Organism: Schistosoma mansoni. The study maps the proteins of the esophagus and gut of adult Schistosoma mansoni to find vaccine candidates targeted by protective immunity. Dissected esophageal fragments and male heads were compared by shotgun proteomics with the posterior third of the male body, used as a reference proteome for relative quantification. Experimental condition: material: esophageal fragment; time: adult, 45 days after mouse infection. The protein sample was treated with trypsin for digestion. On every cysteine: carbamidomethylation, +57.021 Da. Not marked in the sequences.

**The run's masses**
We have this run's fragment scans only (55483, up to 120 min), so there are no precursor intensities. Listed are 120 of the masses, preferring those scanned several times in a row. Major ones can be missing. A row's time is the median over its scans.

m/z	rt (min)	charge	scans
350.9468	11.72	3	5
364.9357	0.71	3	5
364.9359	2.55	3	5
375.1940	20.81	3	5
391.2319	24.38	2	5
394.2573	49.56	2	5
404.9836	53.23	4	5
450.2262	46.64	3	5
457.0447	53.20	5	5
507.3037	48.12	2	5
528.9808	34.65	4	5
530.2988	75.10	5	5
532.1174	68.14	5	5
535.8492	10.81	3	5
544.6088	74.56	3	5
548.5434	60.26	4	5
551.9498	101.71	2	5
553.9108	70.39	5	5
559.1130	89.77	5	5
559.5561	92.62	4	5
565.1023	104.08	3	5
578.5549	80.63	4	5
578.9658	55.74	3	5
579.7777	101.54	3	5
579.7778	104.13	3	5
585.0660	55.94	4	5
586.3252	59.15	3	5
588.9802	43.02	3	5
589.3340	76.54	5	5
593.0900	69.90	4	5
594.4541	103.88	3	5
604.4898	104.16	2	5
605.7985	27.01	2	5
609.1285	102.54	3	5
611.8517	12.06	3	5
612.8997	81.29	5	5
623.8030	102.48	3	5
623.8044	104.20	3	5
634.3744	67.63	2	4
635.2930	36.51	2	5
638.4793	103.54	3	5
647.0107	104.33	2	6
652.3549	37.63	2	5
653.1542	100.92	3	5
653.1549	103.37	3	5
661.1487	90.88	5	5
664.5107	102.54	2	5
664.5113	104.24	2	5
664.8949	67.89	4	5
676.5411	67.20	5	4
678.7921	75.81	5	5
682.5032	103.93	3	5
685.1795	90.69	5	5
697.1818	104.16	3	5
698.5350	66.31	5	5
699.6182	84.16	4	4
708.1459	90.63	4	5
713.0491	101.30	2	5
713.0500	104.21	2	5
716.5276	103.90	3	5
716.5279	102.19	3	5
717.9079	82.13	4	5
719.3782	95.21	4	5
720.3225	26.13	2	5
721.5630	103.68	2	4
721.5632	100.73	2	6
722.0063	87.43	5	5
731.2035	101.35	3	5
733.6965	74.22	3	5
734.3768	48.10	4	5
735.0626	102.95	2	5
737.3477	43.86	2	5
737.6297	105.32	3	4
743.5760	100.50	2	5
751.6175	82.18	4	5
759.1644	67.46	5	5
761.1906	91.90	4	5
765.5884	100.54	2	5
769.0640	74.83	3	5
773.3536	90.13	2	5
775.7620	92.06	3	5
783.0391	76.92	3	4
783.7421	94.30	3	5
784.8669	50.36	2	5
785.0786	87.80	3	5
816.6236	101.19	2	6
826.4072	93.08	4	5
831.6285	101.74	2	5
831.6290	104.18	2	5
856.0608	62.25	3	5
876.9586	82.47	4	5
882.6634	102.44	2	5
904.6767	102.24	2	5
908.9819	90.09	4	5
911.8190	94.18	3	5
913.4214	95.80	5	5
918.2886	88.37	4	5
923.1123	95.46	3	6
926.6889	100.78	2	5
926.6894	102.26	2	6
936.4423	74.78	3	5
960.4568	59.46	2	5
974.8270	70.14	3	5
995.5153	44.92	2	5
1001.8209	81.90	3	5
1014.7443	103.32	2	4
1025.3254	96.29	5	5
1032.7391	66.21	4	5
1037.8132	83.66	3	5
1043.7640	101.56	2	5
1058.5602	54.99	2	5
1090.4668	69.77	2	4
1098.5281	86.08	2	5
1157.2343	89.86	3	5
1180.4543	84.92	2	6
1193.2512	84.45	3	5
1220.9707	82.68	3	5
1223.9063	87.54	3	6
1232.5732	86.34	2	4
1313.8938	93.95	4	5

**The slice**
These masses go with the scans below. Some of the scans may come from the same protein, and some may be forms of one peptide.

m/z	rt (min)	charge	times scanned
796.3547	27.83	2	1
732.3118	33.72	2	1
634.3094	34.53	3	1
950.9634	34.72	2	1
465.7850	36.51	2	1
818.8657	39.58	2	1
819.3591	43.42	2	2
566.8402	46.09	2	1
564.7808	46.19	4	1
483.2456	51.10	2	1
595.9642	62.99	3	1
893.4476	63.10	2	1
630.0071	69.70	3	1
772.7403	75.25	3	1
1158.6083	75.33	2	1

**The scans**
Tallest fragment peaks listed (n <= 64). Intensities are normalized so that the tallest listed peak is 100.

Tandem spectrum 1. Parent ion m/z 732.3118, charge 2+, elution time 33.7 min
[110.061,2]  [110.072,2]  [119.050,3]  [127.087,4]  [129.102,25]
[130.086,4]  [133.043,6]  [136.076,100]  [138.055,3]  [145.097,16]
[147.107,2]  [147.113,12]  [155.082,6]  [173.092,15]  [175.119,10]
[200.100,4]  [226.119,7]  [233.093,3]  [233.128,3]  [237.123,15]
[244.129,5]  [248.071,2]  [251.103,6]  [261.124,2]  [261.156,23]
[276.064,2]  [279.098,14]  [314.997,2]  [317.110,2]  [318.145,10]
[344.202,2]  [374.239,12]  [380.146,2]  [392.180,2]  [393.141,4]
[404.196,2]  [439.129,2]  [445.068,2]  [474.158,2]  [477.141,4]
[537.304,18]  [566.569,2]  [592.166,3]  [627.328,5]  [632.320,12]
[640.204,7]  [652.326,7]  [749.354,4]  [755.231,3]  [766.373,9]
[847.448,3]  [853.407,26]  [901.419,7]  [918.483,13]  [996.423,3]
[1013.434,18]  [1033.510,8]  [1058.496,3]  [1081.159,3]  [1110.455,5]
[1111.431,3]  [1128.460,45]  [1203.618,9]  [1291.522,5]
First choice: ATYDCSNDYLNK
P(correct): 99%
Protein: dihydropyrimidinase (A0A3Q0KUM2)
Matched peaks:
| m/z | ion |
|---|---|
| 147.113 | y1 |
| 261.156 | y2 |
| 374.239 | y3 |
| 537.304 | y4 |
| 652.326 | y5 |
| 766.373 | y6 |
| 853.407 | y7 |
| 1013.434 | y8 |
| 1128.460 | y9 |
| 1291.522 | y10 |
| 173.092 | b2 |
| 129.102 | y1-18 |
| 130.086 | y1-17 |
| 244.129 | y2-17 |
| 749.354 | y6-17 |
| 1110.455 | y9-18 |
| 1111.431 | y9-17 |
| 155.082 | b2-18 |
| 318.145 | b3-18 |
| 145.097 | a2 |
| 248.071 | int(CS) |
| 251.103 | int(YD-28) |
| 276.064 | int(DC) |
| 279.098 | int(YD) |
| 317.110 | int(SND) |
| 380.146 | int(TYD) |
| 392.180 | int(DYL) |
| 393.141 | int(NDY) |
| 439.129 | int(YDC) |
| 477.141 | int(DCSN) |
| 133.043 | imm C(cam) |
| 136.076 | imm Y |

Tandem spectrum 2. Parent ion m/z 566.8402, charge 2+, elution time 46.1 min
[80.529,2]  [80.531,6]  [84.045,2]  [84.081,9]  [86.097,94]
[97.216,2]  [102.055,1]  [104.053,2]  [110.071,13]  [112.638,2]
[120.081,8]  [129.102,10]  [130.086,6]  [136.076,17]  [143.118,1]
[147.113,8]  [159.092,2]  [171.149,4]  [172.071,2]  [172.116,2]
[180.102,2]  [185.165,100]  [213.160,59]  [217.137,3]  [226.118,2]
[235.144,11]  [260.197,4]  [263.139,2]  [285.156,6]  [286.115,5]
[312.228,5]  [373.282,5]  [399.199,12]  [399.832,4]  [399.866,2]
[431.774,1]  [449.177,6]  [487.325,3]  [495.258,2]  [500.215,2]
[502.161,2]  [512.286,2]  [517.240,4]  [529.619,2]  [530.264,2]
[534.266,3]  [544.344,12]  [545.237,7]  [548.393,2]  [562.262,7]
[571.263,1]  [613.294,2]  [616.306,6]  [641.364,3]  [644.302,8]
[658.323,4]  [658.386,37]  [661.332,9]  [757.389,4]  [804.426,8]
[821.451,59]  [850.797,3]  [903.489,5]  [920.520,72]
First choice: LVVYNGNLIK
P(correct): 99%
Protein: dihydropyrimidinase (A0A3Q0KUM2)
Matched peaks:
| m/z | ion |
|---|---|
| 147.113 | y1 |
| 260.197 | y2 |
| 373.282 | y3 |
| 487.325 | y4 |
| 544.344 | y5 |
| 658.386 | y6 |
| 821.451 | y7 |
| 920.520 | y8 |
| 213.160 | b2 |
| 312.228 | b3 |
| 129.102 | y1-18 |
| 130.086 | y1-17 |
| 641.364 | y6-17 |
| 804.426 | y7-17 |
| 903.489 | y8-17 |
| 185.165 | a2 |
| 172.071 | int(NG) |
| 235.144 | int(VY-28) |
| 263.139 | int(VY) |
| 285.156 | int(GNL) |
| 286.115 | int(NGN) |
| 399.199 | int(NGNL) |
| 449.177 | int(YNGN) |
| 84.081 | imm K-17 |
| 86.097 | imm L/I |
| 136.076 | imm Y |

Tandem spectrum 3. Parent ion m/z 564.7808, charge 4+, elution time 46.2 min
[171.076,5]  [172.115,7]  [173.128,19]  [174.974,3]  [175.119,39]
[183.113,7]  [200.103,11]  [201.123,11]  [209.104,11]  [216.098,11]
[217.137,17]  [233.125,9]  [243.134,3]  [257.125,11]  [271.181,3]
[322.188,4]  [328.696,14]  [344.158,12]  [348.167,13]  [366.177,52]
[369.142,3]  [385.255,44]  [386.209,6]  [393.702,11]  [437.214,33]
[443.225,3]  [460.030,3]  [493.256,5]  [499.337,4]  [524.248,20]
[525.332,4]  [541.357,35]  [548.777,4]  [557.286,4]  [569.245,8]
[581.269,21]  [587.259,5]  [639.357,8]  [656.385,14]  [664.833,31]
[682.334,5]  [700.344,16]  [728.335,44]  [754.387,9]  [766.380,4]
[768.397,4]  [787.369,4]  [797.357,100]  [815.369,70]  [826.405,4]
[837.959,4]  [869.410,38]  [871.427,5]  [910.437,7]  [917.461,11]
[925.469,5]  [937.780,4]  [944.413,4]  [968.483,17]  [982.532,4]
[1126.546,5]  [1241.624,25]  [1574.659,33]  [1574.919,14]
First choice: DLHASGFSLSGAQVDDDRPIR
P(correct): 99%
Protein: dihydropyrimidinase (A0A3Q0KUM2)
Matched peaks:
| m/z | ion |
|---|---|
| 175.119 | y1 |
| 385.255 | y3 |
| 541.357 | y4 |
| 271.181 | y4^2+ |
| 656.385 | y5 |
| 328.696 | y5^2+ |
| 386.209 | y6^2+ |
| 493.256 | y8^2+ |
| 557.286 | y9^2+ |
| 1241.624 | y11 |
| 664.833 | y12^2+ |
| 366.177 | b3 |
| 437.214 | b4 |
| 524.248 | b5 |
| 581.269 | b6 |
| 728.335 | b7 |
| 815.369 | b8 |
| 639.357 | y5-17 |
| 754.387 | y6-17 |
| 869.410 | y7-17 |
| 968.483 | y8-17 |
| 548.777 | y9-17^2+ |
| 348.167 | b3-18 |
| 797.357 | b8-18 |
| 201.123 | a2 |
| 700.344 | a7 |
| 787.369 | a8 |
| 200.103 | int(AQ) |
| 209.104 | int(HA) |
| 216.098 | int(ASG) |
| 257.125 | int(GAQ) |
| 322.188 | int(LHA) |
| 344.158 | int(SGAQ) |

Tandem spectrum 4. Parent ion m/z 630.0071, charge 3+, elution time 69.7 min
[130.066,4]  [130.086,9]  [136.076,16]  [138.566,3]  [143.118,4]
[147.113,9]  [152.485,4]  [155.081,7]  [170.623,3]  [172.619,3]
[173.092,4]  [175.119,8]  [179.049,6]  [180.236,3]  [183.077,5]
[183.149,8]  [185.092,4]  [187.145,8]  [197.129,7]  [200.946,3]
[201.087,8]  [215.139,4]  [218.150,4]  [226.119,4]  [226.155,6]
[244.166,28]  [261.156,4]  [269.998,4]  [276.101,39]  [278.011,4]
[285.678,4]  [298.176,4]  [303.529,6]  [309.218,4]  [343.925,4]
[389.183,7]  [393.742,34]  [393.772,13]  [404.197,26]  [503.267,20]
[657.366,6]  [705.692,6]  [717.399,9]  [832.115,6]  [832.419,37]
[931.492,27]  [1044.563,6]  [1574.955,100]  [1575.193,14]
First choice: EALLGGTTTIVDTIVCPK
P(correct): 99%
Protein: dihydropyrimidinase (A0A3Q0KUM2)
Matched peaks:
| m/z | ion |
|---|---|
| 147.113 | y1 |
| 244.166 | y2 |
| 404.197 | y3 |
| 503.267 | y4 |
| 717.399 | y6 |
| 832.419 | y7 |
| 931.492 | y8 |
| 201.087 | b2 |
| 130.086 | y1-17 |
| 226.155 | y2-18 |
| 183.077 | b2-18 |
| 173.092 | a2 |

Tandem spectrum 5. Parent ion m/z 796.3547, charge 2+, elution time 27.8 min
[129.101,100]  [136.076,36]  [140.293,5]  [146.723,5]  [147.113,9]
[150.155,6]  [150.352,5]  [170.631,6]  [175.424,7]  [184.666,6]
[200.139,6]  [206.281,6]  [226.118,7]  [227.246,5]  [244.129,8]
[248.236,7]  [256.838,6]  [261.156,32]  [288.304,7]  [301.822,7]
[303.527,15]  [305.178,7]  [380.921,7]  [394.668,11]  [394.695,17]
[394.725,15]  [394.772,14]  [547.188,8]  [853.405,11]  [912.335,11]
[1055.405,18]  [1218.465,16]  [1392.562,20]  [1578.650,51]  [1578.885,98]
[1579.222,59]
Against scan 1, the neutral mass is about 128.09 Da heavier. The peaks in common include that scan's y1, y2 and y7.
First choice: KATYDCSNDYLNK
P(correct): 99%
Protein: dihydropyrimidinase (A0A3Q0KUM2)
Matched peaks:
| m/z | ion |
|---|---|
| 147.113 | y1 |
| 261.156 | y2 |
| 853.405 | y7 |
| 1392.562 | y11 |
| 200.139 | b2 |
| 1055.405 | b9 |
| 1218.465 | b10 |
| 129.101 | y1-18 |
| 244.129 | y2-17 |
| 136.076 | imm Y |

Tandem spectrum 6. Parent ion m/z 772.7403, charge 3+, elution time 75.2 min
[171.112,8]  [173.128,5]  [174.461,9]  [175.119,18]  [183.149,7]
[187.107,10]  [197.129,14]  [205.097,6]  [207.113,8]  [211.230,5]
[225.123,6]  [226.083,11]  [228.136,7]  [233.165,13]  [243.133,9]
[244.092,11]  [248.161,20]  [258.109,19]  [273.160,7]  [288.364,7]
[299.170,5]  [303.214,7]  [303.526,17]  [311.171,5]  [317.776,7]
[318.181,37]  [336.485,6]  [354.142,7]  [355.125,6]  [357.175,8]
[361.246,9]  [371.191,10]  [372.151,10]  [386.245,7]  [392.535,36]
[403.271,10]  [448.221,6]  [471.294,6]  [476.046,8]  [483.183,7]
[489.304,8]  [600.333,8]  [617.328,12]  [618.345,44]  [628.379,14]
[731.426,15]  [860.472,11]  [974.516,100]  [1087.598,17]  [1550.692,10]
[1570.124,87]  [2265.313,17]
First choice: IGFIEGIQENQINEIEQLTK
P(correct): 99%
Protein: dihydropyrimidinase (A0A3Q0KUM2)
Matched peaks:
| m/z | ion |
|---|---|
| 248.161 | y2 |
| 361.246 | y3 |
| 489.304 | y4 |
| 618.345 | y5 |
| 731.426 | y6 |
| 860.472 | y7 |
| 974.516 | y8 |
| 1087.598 | y9 |
| 171.112 | b2 |
| 318.181 | b3 |
| 617.328 | b6 |
| 471.294 | y4-18 |
| 600.333 | y5-18 |
| 299.170 | int(GIQ) |
| 354.142 | int(QEN-18) |
| 357.175 | int(INE) |
| 371.191 | int(IQE) |
| 372.151 | int(QEN) |

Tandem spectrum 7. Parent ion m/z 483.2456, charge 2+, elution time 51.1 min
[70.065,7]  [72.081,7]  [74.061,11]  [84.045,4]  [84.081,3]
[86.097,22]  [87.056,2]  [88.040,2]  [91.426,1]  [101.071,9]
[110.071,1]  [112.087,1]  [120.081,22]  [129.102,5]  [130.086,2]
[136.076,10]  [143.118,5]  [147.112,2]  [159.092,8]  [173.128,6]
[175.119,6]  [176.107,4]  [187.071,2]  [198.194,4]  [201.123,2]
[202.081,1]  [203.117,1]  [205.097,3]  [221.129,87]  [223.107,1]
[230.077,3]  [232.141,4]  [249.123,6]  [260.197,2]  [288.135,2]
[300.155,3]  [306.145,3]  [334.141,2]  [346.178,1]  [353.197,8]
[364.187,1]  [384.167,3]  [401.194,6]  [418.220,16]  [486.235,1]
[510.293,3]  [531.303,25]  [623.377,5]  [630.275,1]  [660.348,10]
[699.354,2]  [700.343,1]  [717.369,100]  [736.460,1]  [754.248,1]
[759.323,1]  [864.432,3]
First choice: TFGEIWGR
P(correct): 99%
Protein: Tetraspanin, putative (G4LWW2)
Matched peaks:
| m/z | ion |
|---|---|
| 175.119 | y1 |
| 232.141 | y2 |
| 418.220 | y3 |
| 531.303 | y4 |
| 660.348 | y5 |
| 717.369 | y6 |
| 864.432 | y7 |
| 249.123 | b2 |
| 306.145 | b3 |
| 401.194 | y3-17 |
| 699.354 | y6-18 |
| 700.343 | y6-17 |
| 288.135 | b3-18 |
| 74.061 | a1 |
| 221.129 | a2 |
| 187.071 | int(GE) |
| 205.097 | int(FG) |
| 300.155 | int(GEI) |
| 334.141 | int(FGE) |
| 486.235 | int(GEIW) |
| 84.045 | imm E-18 |
| 86.097 | imm L/I |
| 112.087 | imm R-17 |
| 120.081 | imm F |
| 159.092 | imm W |

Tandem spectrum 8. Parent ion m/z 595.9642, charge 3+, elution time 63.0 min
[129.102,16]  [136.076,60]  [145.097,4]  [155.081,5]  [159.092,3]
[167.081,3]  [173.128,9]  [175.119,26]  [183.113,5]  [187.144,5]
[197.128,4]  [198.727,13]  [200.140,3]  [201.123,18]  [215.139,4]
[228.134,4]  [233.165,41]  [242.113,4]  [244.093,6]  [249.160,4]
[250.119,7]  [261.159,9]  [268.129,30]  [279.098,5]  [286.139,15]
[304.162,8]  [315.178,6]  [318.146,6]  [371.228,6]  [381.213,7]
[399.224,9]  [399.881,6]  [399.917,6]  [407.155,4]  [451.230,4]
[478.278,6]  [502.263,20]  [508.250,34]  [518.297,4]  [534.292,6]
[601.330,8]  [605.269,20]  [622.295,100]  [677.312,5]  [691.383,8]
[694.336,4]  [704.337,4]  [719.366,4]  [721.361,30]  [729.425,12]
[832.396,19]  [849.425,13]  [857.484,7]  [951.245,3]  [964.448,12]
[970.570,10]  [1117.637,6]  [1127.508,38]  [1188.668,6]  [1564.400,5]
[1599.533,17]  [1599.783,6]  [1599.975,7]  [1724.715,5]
First choice: LFPSTIYDQVNGFER
P(correct): 99%
Protein: dihydropyrimidinase (A0A3Q0KUM2)
Matched peaks:
| m/z | ion |
|---|---|
| 175.119 | y1 |
| 304.162 | y2 |
| 451.230 | y3 |
| 508.250 | y4 |
| 622.295 | y5 |
| 721.361 | y6 |
| 849.425 | y7 |
| 964.448 | y8 |
| 1127.508 | y9 |
| 261.159 | b2 |
| 605.269 | y5-17 |
| 704.337 | y6-17 |
| 832.396 | y7-17 |
| 233.165 | a2 |
| 187.144 | int(TI-28) |
| 197.128 | int(TI-18) |
| 200.140 | int(QV-28) |
| 215.139 | int(TI) |
| 228.134 | int(QV) |
| 244.093 | int(DQ) |
| 268.129 | int(PST-18) |
| 279.098 | int(YD) |
| 286.139 | int(PST) |
| 399.224 | int(PSTI) |
| 407.155 | int(YDQ) |
| 677.312 | int(PSTIYD) |
| 136.076 | imm Y |

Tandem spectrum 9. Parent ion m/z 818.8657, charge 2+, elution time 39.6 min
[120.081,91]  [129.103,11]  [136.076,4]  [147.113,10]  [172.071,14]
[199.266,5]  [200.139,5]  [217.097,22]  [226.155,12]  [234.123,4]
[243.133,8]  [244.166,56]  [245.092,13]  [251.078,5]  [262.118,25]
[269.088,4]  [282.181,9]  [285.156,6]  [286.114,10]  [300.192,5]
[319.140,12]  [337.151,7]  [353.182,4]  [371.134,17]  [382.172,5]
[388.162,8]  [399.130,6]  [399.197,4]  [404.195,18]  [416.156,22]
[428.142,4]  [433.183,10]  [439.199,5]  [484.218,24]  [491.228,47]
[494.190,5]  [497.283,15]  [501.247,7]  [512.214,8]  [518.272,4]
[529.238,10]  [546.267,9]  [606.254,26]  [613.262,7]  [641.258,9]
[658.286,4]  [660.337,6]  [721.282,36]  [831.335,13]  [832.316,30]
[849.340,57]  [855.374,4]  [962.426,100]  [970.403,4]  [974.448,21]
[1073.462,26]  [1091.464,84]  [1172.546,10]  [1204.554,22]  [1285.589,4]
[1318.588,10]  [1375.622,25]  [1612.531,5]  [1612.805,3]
First choice: FNGNLEIQDDSCPK
P(correct): 99%
Protein: Tetraspanin, putative (G4LWW2)
Matched peaks:
| m/z | ion |
|---|---|
| 147.113 | y1 |
| 244.166 | y2 |
| 404.195 | y3 |
| 491.228 | y4 |
| 606.254 | y5 |
| 721.282 | y6 |
| 849.340 | y7 |
| 962.426 | y8 |
| 1091.464 | y9 |
| 1204.554 | y10 |
| 1318.588 | y11 |
| 1375.622 | y12 |
| 262.118 | b2 |
| 319.140 | b3 |
| 433.183 | b4 |
| 546.267 | b5 |
| 129.103 | y1-18 |
| 226.155 | y2-18 |
| 831.335 | y7-18 |
| 832.316 | y7-17 |
| 1073.462 | y9-18 |
| 245.092 | b2-17 |
| 416.156 | b4-17 |
| 529.238 | b5-17 |
| 658.286 | b6-17 |
| 234.123 | a2 |
| 518.272 | a5 |
| 172.071 | int(NG) |
| 243.133 | int(LE) |
| 285.156 | int(GNL) |
| 286.114 | int(NGN) |
| 399.197 | int(NGNL) |
| 120.081 | imm F |

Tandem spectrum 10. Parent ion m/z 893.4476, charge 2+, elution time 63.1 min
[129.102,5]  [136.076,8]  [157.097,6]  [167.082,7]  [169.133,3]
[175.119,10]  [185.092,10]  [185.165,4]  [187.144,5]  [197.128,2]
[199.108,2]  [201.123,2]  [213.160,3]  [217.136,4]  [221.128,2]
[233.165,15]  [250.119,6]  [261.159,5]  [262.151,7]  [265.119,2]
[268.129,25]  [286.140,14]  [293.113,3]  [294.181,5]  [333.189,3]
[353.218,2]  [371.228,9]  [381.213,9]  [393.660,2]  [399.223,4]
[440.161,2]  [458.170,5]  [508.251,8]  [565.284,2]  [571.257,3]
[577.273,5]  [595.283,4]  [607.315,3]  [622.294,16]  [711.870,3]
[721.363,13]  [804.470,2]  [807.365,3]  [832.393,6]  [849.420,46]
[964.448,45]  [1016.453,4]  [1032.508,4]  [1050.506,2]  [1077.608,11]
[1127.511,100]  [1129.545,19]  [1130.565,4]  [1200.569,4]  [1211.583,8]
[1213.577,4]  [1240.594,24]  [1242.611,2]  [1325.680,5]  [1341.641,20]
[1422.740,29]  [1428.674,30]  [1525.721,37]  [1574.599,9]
The same neutral mass as scan 8, at another charge and at about the same time. The peaks in common include that scan's b2, y1, y4, y5, y6, y7, y8 and y9.
First choice: LFPSTIYDQVNGFER
P(correct): 99%
Protein: dihydropyrimidinase (A0A3Q0KUM2)
Matched peaks:
| m/z | ion |
|---|---|
| 175.119 | y1 |
| 508.251 | y4 |
| 622.294 | y5 |
| 721.363 | y6 |
| 849.420 | y7 |
| 964.448 | y8 |
| 1127.511 | y9 |
| 1240.594 | y10 |
| 1341.641 | y11 |
| 1428.674 | y12 |
| 1525.721 | y13 |
| 261.159 | b2 |
| 832.393 | y7-17 |
| 233.165 | a2 |
| 157.097 | int(PS-28) |
| 167.082 | int(PS-18) |
| 185.092 | int(PS) |
| 268.129 | int(PST-18) |
| 286.140 | int(PST) |
| 399.223 | int(PSTI) |
| 136.076 | imm Y |

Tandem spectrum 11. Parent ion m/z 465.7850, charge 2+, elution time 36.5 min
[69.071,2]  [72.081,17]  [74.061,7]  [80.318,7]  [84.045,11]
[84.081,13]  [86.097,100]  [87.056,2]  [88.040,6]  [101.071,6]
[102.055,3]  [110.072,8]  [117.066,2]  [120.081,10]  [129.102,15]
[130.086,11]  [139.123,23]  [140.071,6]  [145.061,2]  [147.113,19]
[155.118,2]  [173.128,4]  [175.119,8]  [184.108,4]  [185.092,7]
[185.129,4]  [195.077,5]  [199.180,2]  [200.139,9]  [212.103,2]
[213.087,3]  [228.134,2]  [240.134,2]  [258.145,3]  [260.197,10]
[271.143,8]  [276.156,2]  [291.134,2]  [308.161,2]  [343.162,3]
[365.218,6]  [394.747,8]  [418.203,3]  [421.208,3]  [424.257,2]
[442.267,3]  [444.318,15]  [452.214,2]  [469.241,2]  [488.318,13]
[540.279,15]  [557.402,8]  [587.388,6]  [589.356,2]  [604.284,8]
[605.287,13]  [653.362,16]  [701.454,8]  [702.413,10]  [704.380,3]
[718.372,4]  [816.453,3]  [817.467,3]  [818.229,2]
First choice: QTGSIALIK
P(correct): 99%
Protein: dihydropyrimidinase (A0A3Q0KUM2)
Matched peaks:
| m/z | ion |
|---|---|
| 147.113 | y1 |
| 260.197 | y2 |
| 444.318 | y4 |
| 557.402 | y5 |
| 701.454 | y7 |
| 129.102 | y1-18 |
| 130.086 | y1-17 |
| 212.103 | b2-18 |
| 213.087 | b2-17 |
| 469.241 | b5-18 |
| 540.279 | b6-18 |
| 653.362 | b7-18 |
| 101.071 | a1 |
| 117.066 | int(GS-28) |
| 145.061 | int(GS) |
| 185.129 | int(IA) |
| 240.134 | int(GSI-18) |
| 258.145 | int(GSI) |
| 74.061 | imm T |
| 84.045 | imm Q-17 |
| 84.081 | imm K-17 |
| 86.097 | imm L/I |

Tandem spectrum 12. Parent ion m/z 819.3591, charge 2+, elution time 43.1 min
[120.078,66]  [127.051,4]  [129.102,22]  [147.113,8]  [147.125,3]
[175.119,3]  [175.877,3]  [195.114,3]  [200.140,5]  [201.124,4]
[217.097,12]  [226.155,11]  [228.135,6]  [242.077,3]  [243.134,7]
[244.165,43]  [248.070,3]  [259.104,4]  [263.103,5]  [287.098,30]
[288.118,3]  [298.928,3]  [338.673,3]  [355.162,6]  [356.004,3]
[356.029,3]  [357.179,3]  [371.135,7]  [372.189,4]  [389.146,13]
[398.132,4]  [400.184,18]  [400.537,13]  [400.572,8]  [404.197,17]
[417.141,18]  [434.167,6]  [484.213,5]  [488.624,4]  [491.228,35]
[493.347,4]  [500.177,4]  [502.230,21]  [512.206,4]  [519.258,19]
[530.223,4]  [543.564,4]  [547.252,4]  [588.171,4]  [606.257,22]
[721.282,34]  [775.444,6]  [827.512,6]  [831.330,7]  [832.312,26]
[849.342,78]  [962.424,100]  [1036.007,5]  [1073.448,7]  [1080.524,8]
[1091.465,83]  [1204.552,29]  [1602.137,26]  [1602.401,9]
Relative to scan 9, this peptide measures about 0.99 Da heavier. Recurring here: scan 9's y3, y4, y5, y6, y7, y8, y9 and y10. Moved by the same mass: that scan's b2 to 263.103, b4 to 434.167, b5 to 547.252.
First choice: FN[+0.9840]GNLEIQDDSCPK
P(correct): 99%
Protein: Tetraspanin, putative (G4LWW2)
Matched peaks:
| m/z | ion |
|---|---|
| 147.113 | y1 |
| 244.165 | y2 |
| 404.197 | y3 |
| 491.228 | y4 |
| 606.257 | y5 |
| 721.282 | y6 |
| 849.342 | y7 |
| 962.424 | y8 |
| 1091.465 | y9 |
| 1204.552 | y10 |
| 263.103 | b2 |
| 434.167 | b4 |
| 547.252 | b5 |
| 129.102 | y1-18 |
| 226.155 | y2-18 |
| 831.330 | y7-18 |
| 832.312 | y7-17 |
| 1073.448 | y9-18 |
| 417.141 | b4-17 |
| 530.223 | b5-17 |
| 519.258 | a5 |
| 200.140 | int(NL-28) |
| 228.135 | int(NL) |
| 243.134 | int(LE) |
| 248.070 | int(SC) |
| 287.098 | int(N[+0.9840]GN) |
| 357.179 | int(NLE) |
| 400.184 | int(N[+0.9840]GNL) |
| 120.078 | imm F |

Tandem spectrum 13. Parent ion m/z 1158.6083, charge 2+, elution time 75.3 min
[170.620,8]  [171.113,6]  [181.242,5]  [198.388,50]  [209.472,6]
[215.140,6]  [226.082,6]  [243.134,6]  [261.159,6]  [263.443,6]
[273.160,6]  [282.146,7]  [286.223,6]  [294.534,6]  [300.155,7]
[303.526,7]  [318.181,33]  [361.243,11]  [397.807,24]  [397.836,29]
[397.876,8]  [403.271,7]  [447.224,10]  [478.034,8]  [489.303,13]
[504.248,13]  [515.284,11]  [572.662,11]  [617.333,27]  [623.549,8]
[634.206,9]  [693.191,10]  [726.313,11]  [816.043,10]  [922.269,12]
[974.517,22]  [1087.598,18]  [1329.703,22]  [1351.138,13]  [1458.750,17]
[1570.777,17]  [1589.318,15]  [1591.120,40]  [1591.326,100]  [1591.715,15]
The same neutral mass as scan 6, at another charge and at about the same time. Recurring here: that scan's b2, b3, b6, y3, y4, y8 and y9.
First choice: IGFIEGIQENQINEIEQLTK
P(correct): 90%
Protein: dihydropyrimidinase (A0A3Q0KUM2)
Matched peaks:
| m/z | ion |
|---|---|
| 361.243 | y3 |
| 489.303 | y4 |
| 974.517 | y8 |
| 1087.598 | y9 |
| 1329.703 | y11 |
| 1458.750 | y12 |
| 171.113 | b2 |
| 318.181 | b3 |
| 617.333 | b6 |
| 282.146 | int(IEG-18) |
| 300.155 | int(IEG) |
| 447.224 | int(GFIE) |

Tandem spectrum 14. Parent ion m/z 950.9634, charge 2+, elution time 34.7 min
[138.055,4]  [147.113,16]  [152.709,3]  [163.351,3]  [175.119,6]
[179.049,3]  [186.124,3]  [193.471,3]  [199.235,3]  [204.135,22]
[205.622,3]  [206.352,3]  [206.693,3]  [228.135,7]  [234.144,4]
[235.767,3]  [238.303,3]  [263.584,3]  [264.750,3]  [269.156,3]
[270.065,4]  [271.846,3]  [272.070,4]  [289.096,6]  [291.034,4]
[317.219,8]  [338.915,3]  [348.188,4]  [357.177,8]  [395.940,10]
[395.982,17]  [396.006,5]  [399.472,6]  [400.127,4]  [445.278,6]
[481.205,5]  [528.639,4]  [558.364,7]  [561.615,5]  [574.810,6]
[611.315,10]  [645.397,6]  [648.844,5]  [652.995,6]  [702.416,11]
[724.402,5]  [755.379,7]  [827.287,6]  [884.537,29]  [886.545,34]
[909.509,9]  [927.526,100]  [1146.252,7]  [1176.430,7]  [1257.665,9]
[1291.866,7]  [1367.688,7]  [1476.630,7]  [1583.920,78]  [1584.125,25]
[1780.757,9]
First choice: LNECQSNQPQGSLQIGK
P(correct): 99%
Protein: dihydropyrimidinase (A0A3Q0KUM2)
Matched peaks:
| m/z | ion |
|---|---|
| 147.113 | y1 |
| 204.135 | y2 |
| 317.219 | y3 |
| 445.278 | y4 |
| 558.364 | y5 |
| 645.397 | y6 |
| 702.416 | y7 |
| 927.526 | y9 |
| 228.135 | b2 |
| 357.177 | b3 |
| 186.124 | y2-18 |
| 909.509 | y9-18 |
| 1367.688 | y13-17 |
| 611.315 | int(PQGSLQ) |

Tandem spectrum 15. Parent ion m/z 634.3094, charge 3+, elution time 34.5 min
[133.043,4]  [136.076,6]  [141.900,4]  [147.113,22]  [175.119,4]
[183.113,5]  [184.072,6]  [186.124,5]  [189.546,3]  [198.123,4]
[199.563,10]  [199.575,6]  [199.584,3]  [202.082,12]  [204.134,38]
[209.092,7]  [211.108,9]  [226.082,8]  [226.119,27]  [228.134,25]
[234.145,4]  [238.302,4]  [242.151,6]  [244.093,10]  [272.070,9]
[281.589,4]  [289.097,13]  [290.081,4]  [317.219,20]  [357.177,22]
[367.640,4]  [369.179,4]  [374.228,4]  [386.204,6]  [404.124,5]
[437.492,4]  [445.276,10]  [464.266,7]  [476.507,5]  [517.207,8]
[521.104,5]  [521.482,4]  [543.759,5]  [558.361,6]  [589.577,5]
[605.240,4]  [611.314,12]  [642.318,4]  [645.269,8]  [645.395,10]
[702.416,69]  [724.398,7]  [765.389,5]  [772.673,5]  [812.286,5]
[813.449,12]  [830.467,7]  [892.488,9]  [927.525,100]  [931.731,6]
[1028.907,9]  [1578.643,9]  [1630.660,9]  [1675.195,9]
Same neutral mass as scan 14, at another charge and at about the same time. Shared peaks include scan 14's y1, y2, y3, y4, y5, y6, y7 and y9.
First choice: LNECQSNQPQGSLQIGK
P(correct): 99%
Protein: dihydropyrimidinase (A0A3Q0KUM2)
Matched peaks:
| m/z | ion |
|---|---|
| 147.113 | y1 |
| 204.134 | y2 |
| 317.219 | y3 |
| 445.276 | y4 |
| 558.361 | y5 |
| 645.395 | y6 |
| 702.416 | y7 |
| 830.467 | y8 |
| 927.525 | y9 |
| 464.266 | y9^2+ |
| 228.134 | b2 |
| 357.177 | b3 |
| 517.207 | b4 |
| 645.269 | b5 |
| 186.124 | y2-18 |
| 813.449 | y8-17 |
| 211.108 | b2-17 |
| 184.072 | int(SN-18) |
| 198.123 | int(QP-28) |
| 202.082 | int(SN) |
| 226.082 | int(NE-18) |
| 226.119 | int(QP) |
| 242.151 | int(LQ) |
| 244.093 | int(NE) |
| 272.070 | int(EC-18) |
| 289.097 | int(CQ) |
| 290.081 | int(EC) |
| 386.204 | int(QGSL) |
| 404.124 | int(NEC) |
| 611.314 | int(PQGSLQ) |
| 133.043 | imm C(cam) |

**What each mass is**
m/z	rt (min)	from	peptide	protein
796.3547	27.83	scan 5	KATYDCSNDYLNK	dihydropyrimidinase (A0A3Q0KUM2)
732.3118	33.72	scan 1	ATYDCSNDYLNK	dihydropyrimidinase (A0A3Q0KUM2)
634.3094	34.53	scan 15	LNECQSNQPQGSLQIGK	dihydropyrimidinase (A0A3Q0KUM2)
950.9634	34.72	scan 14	LNECQSNQPQGSLQIGK	dihydropyrimidinase (A0A3Q0KUM2)
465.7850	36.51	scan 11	QTGSIALIK	dihydropyrimidinase (A0A3Q0KUM2)
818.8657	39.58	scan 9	FNGNLEIQDDSCPK	Tetraspanin, putative (G4LWW2)
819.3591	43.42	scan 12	FN[+0.9840]GNLEIQDDSCPK	Tetraspanin, putative (G4LWW2)
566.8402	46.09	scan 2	LVVYNGNLIK	dihydropyrimidinase (A0A3Q0KUM2)
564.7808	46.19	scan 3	DLHASGFSLSGAQVDDDRPIR	dihydropyrimidinase (A0A3Q0KUM2)
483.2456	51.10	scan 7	TFGEIWGR	Tetraspanin, putative (G4LWW2)
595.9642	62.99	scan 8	LFPSTIYDQVNGFER	dihydropyrimidinase (A0A3Q0KUM2)
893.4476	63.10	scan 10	LFPSTIYDQVNGFER	dihydropyrimidinase (A0A3Q0KUM2)
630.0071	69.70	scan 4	EALLGGTTTIVDTIVCPK	dihydropyrimidinase (A0A3Q0KUM2)
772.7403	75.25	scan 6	IGFIEGIQENQINEIEQLTK	dihydropyrimidinase (A0A3Q0KUM2)
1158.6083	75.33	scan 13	IGFIEGIQENQINEIEQLTK	dihydropyrimidinase (A0A3Q0KUM2)

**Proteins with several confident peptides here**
- Scans 1, 2, 3, 4, 5, 6, 8, 10, 11, 13, 14 and 15: 9 peptides of dihydropyrimidinase (A0A3Q0KUM2). These scans cover residues 143-160, 188-207, 245-253, 258-270, 449-458, 472-503 and 570-590 of its 606 residues.
- Scans 7, 9 and 12: 2 peptides of Tetraspanin, putative (G4LWW2). These scans cover residues 41-48 and 208-221 of its 272 residues.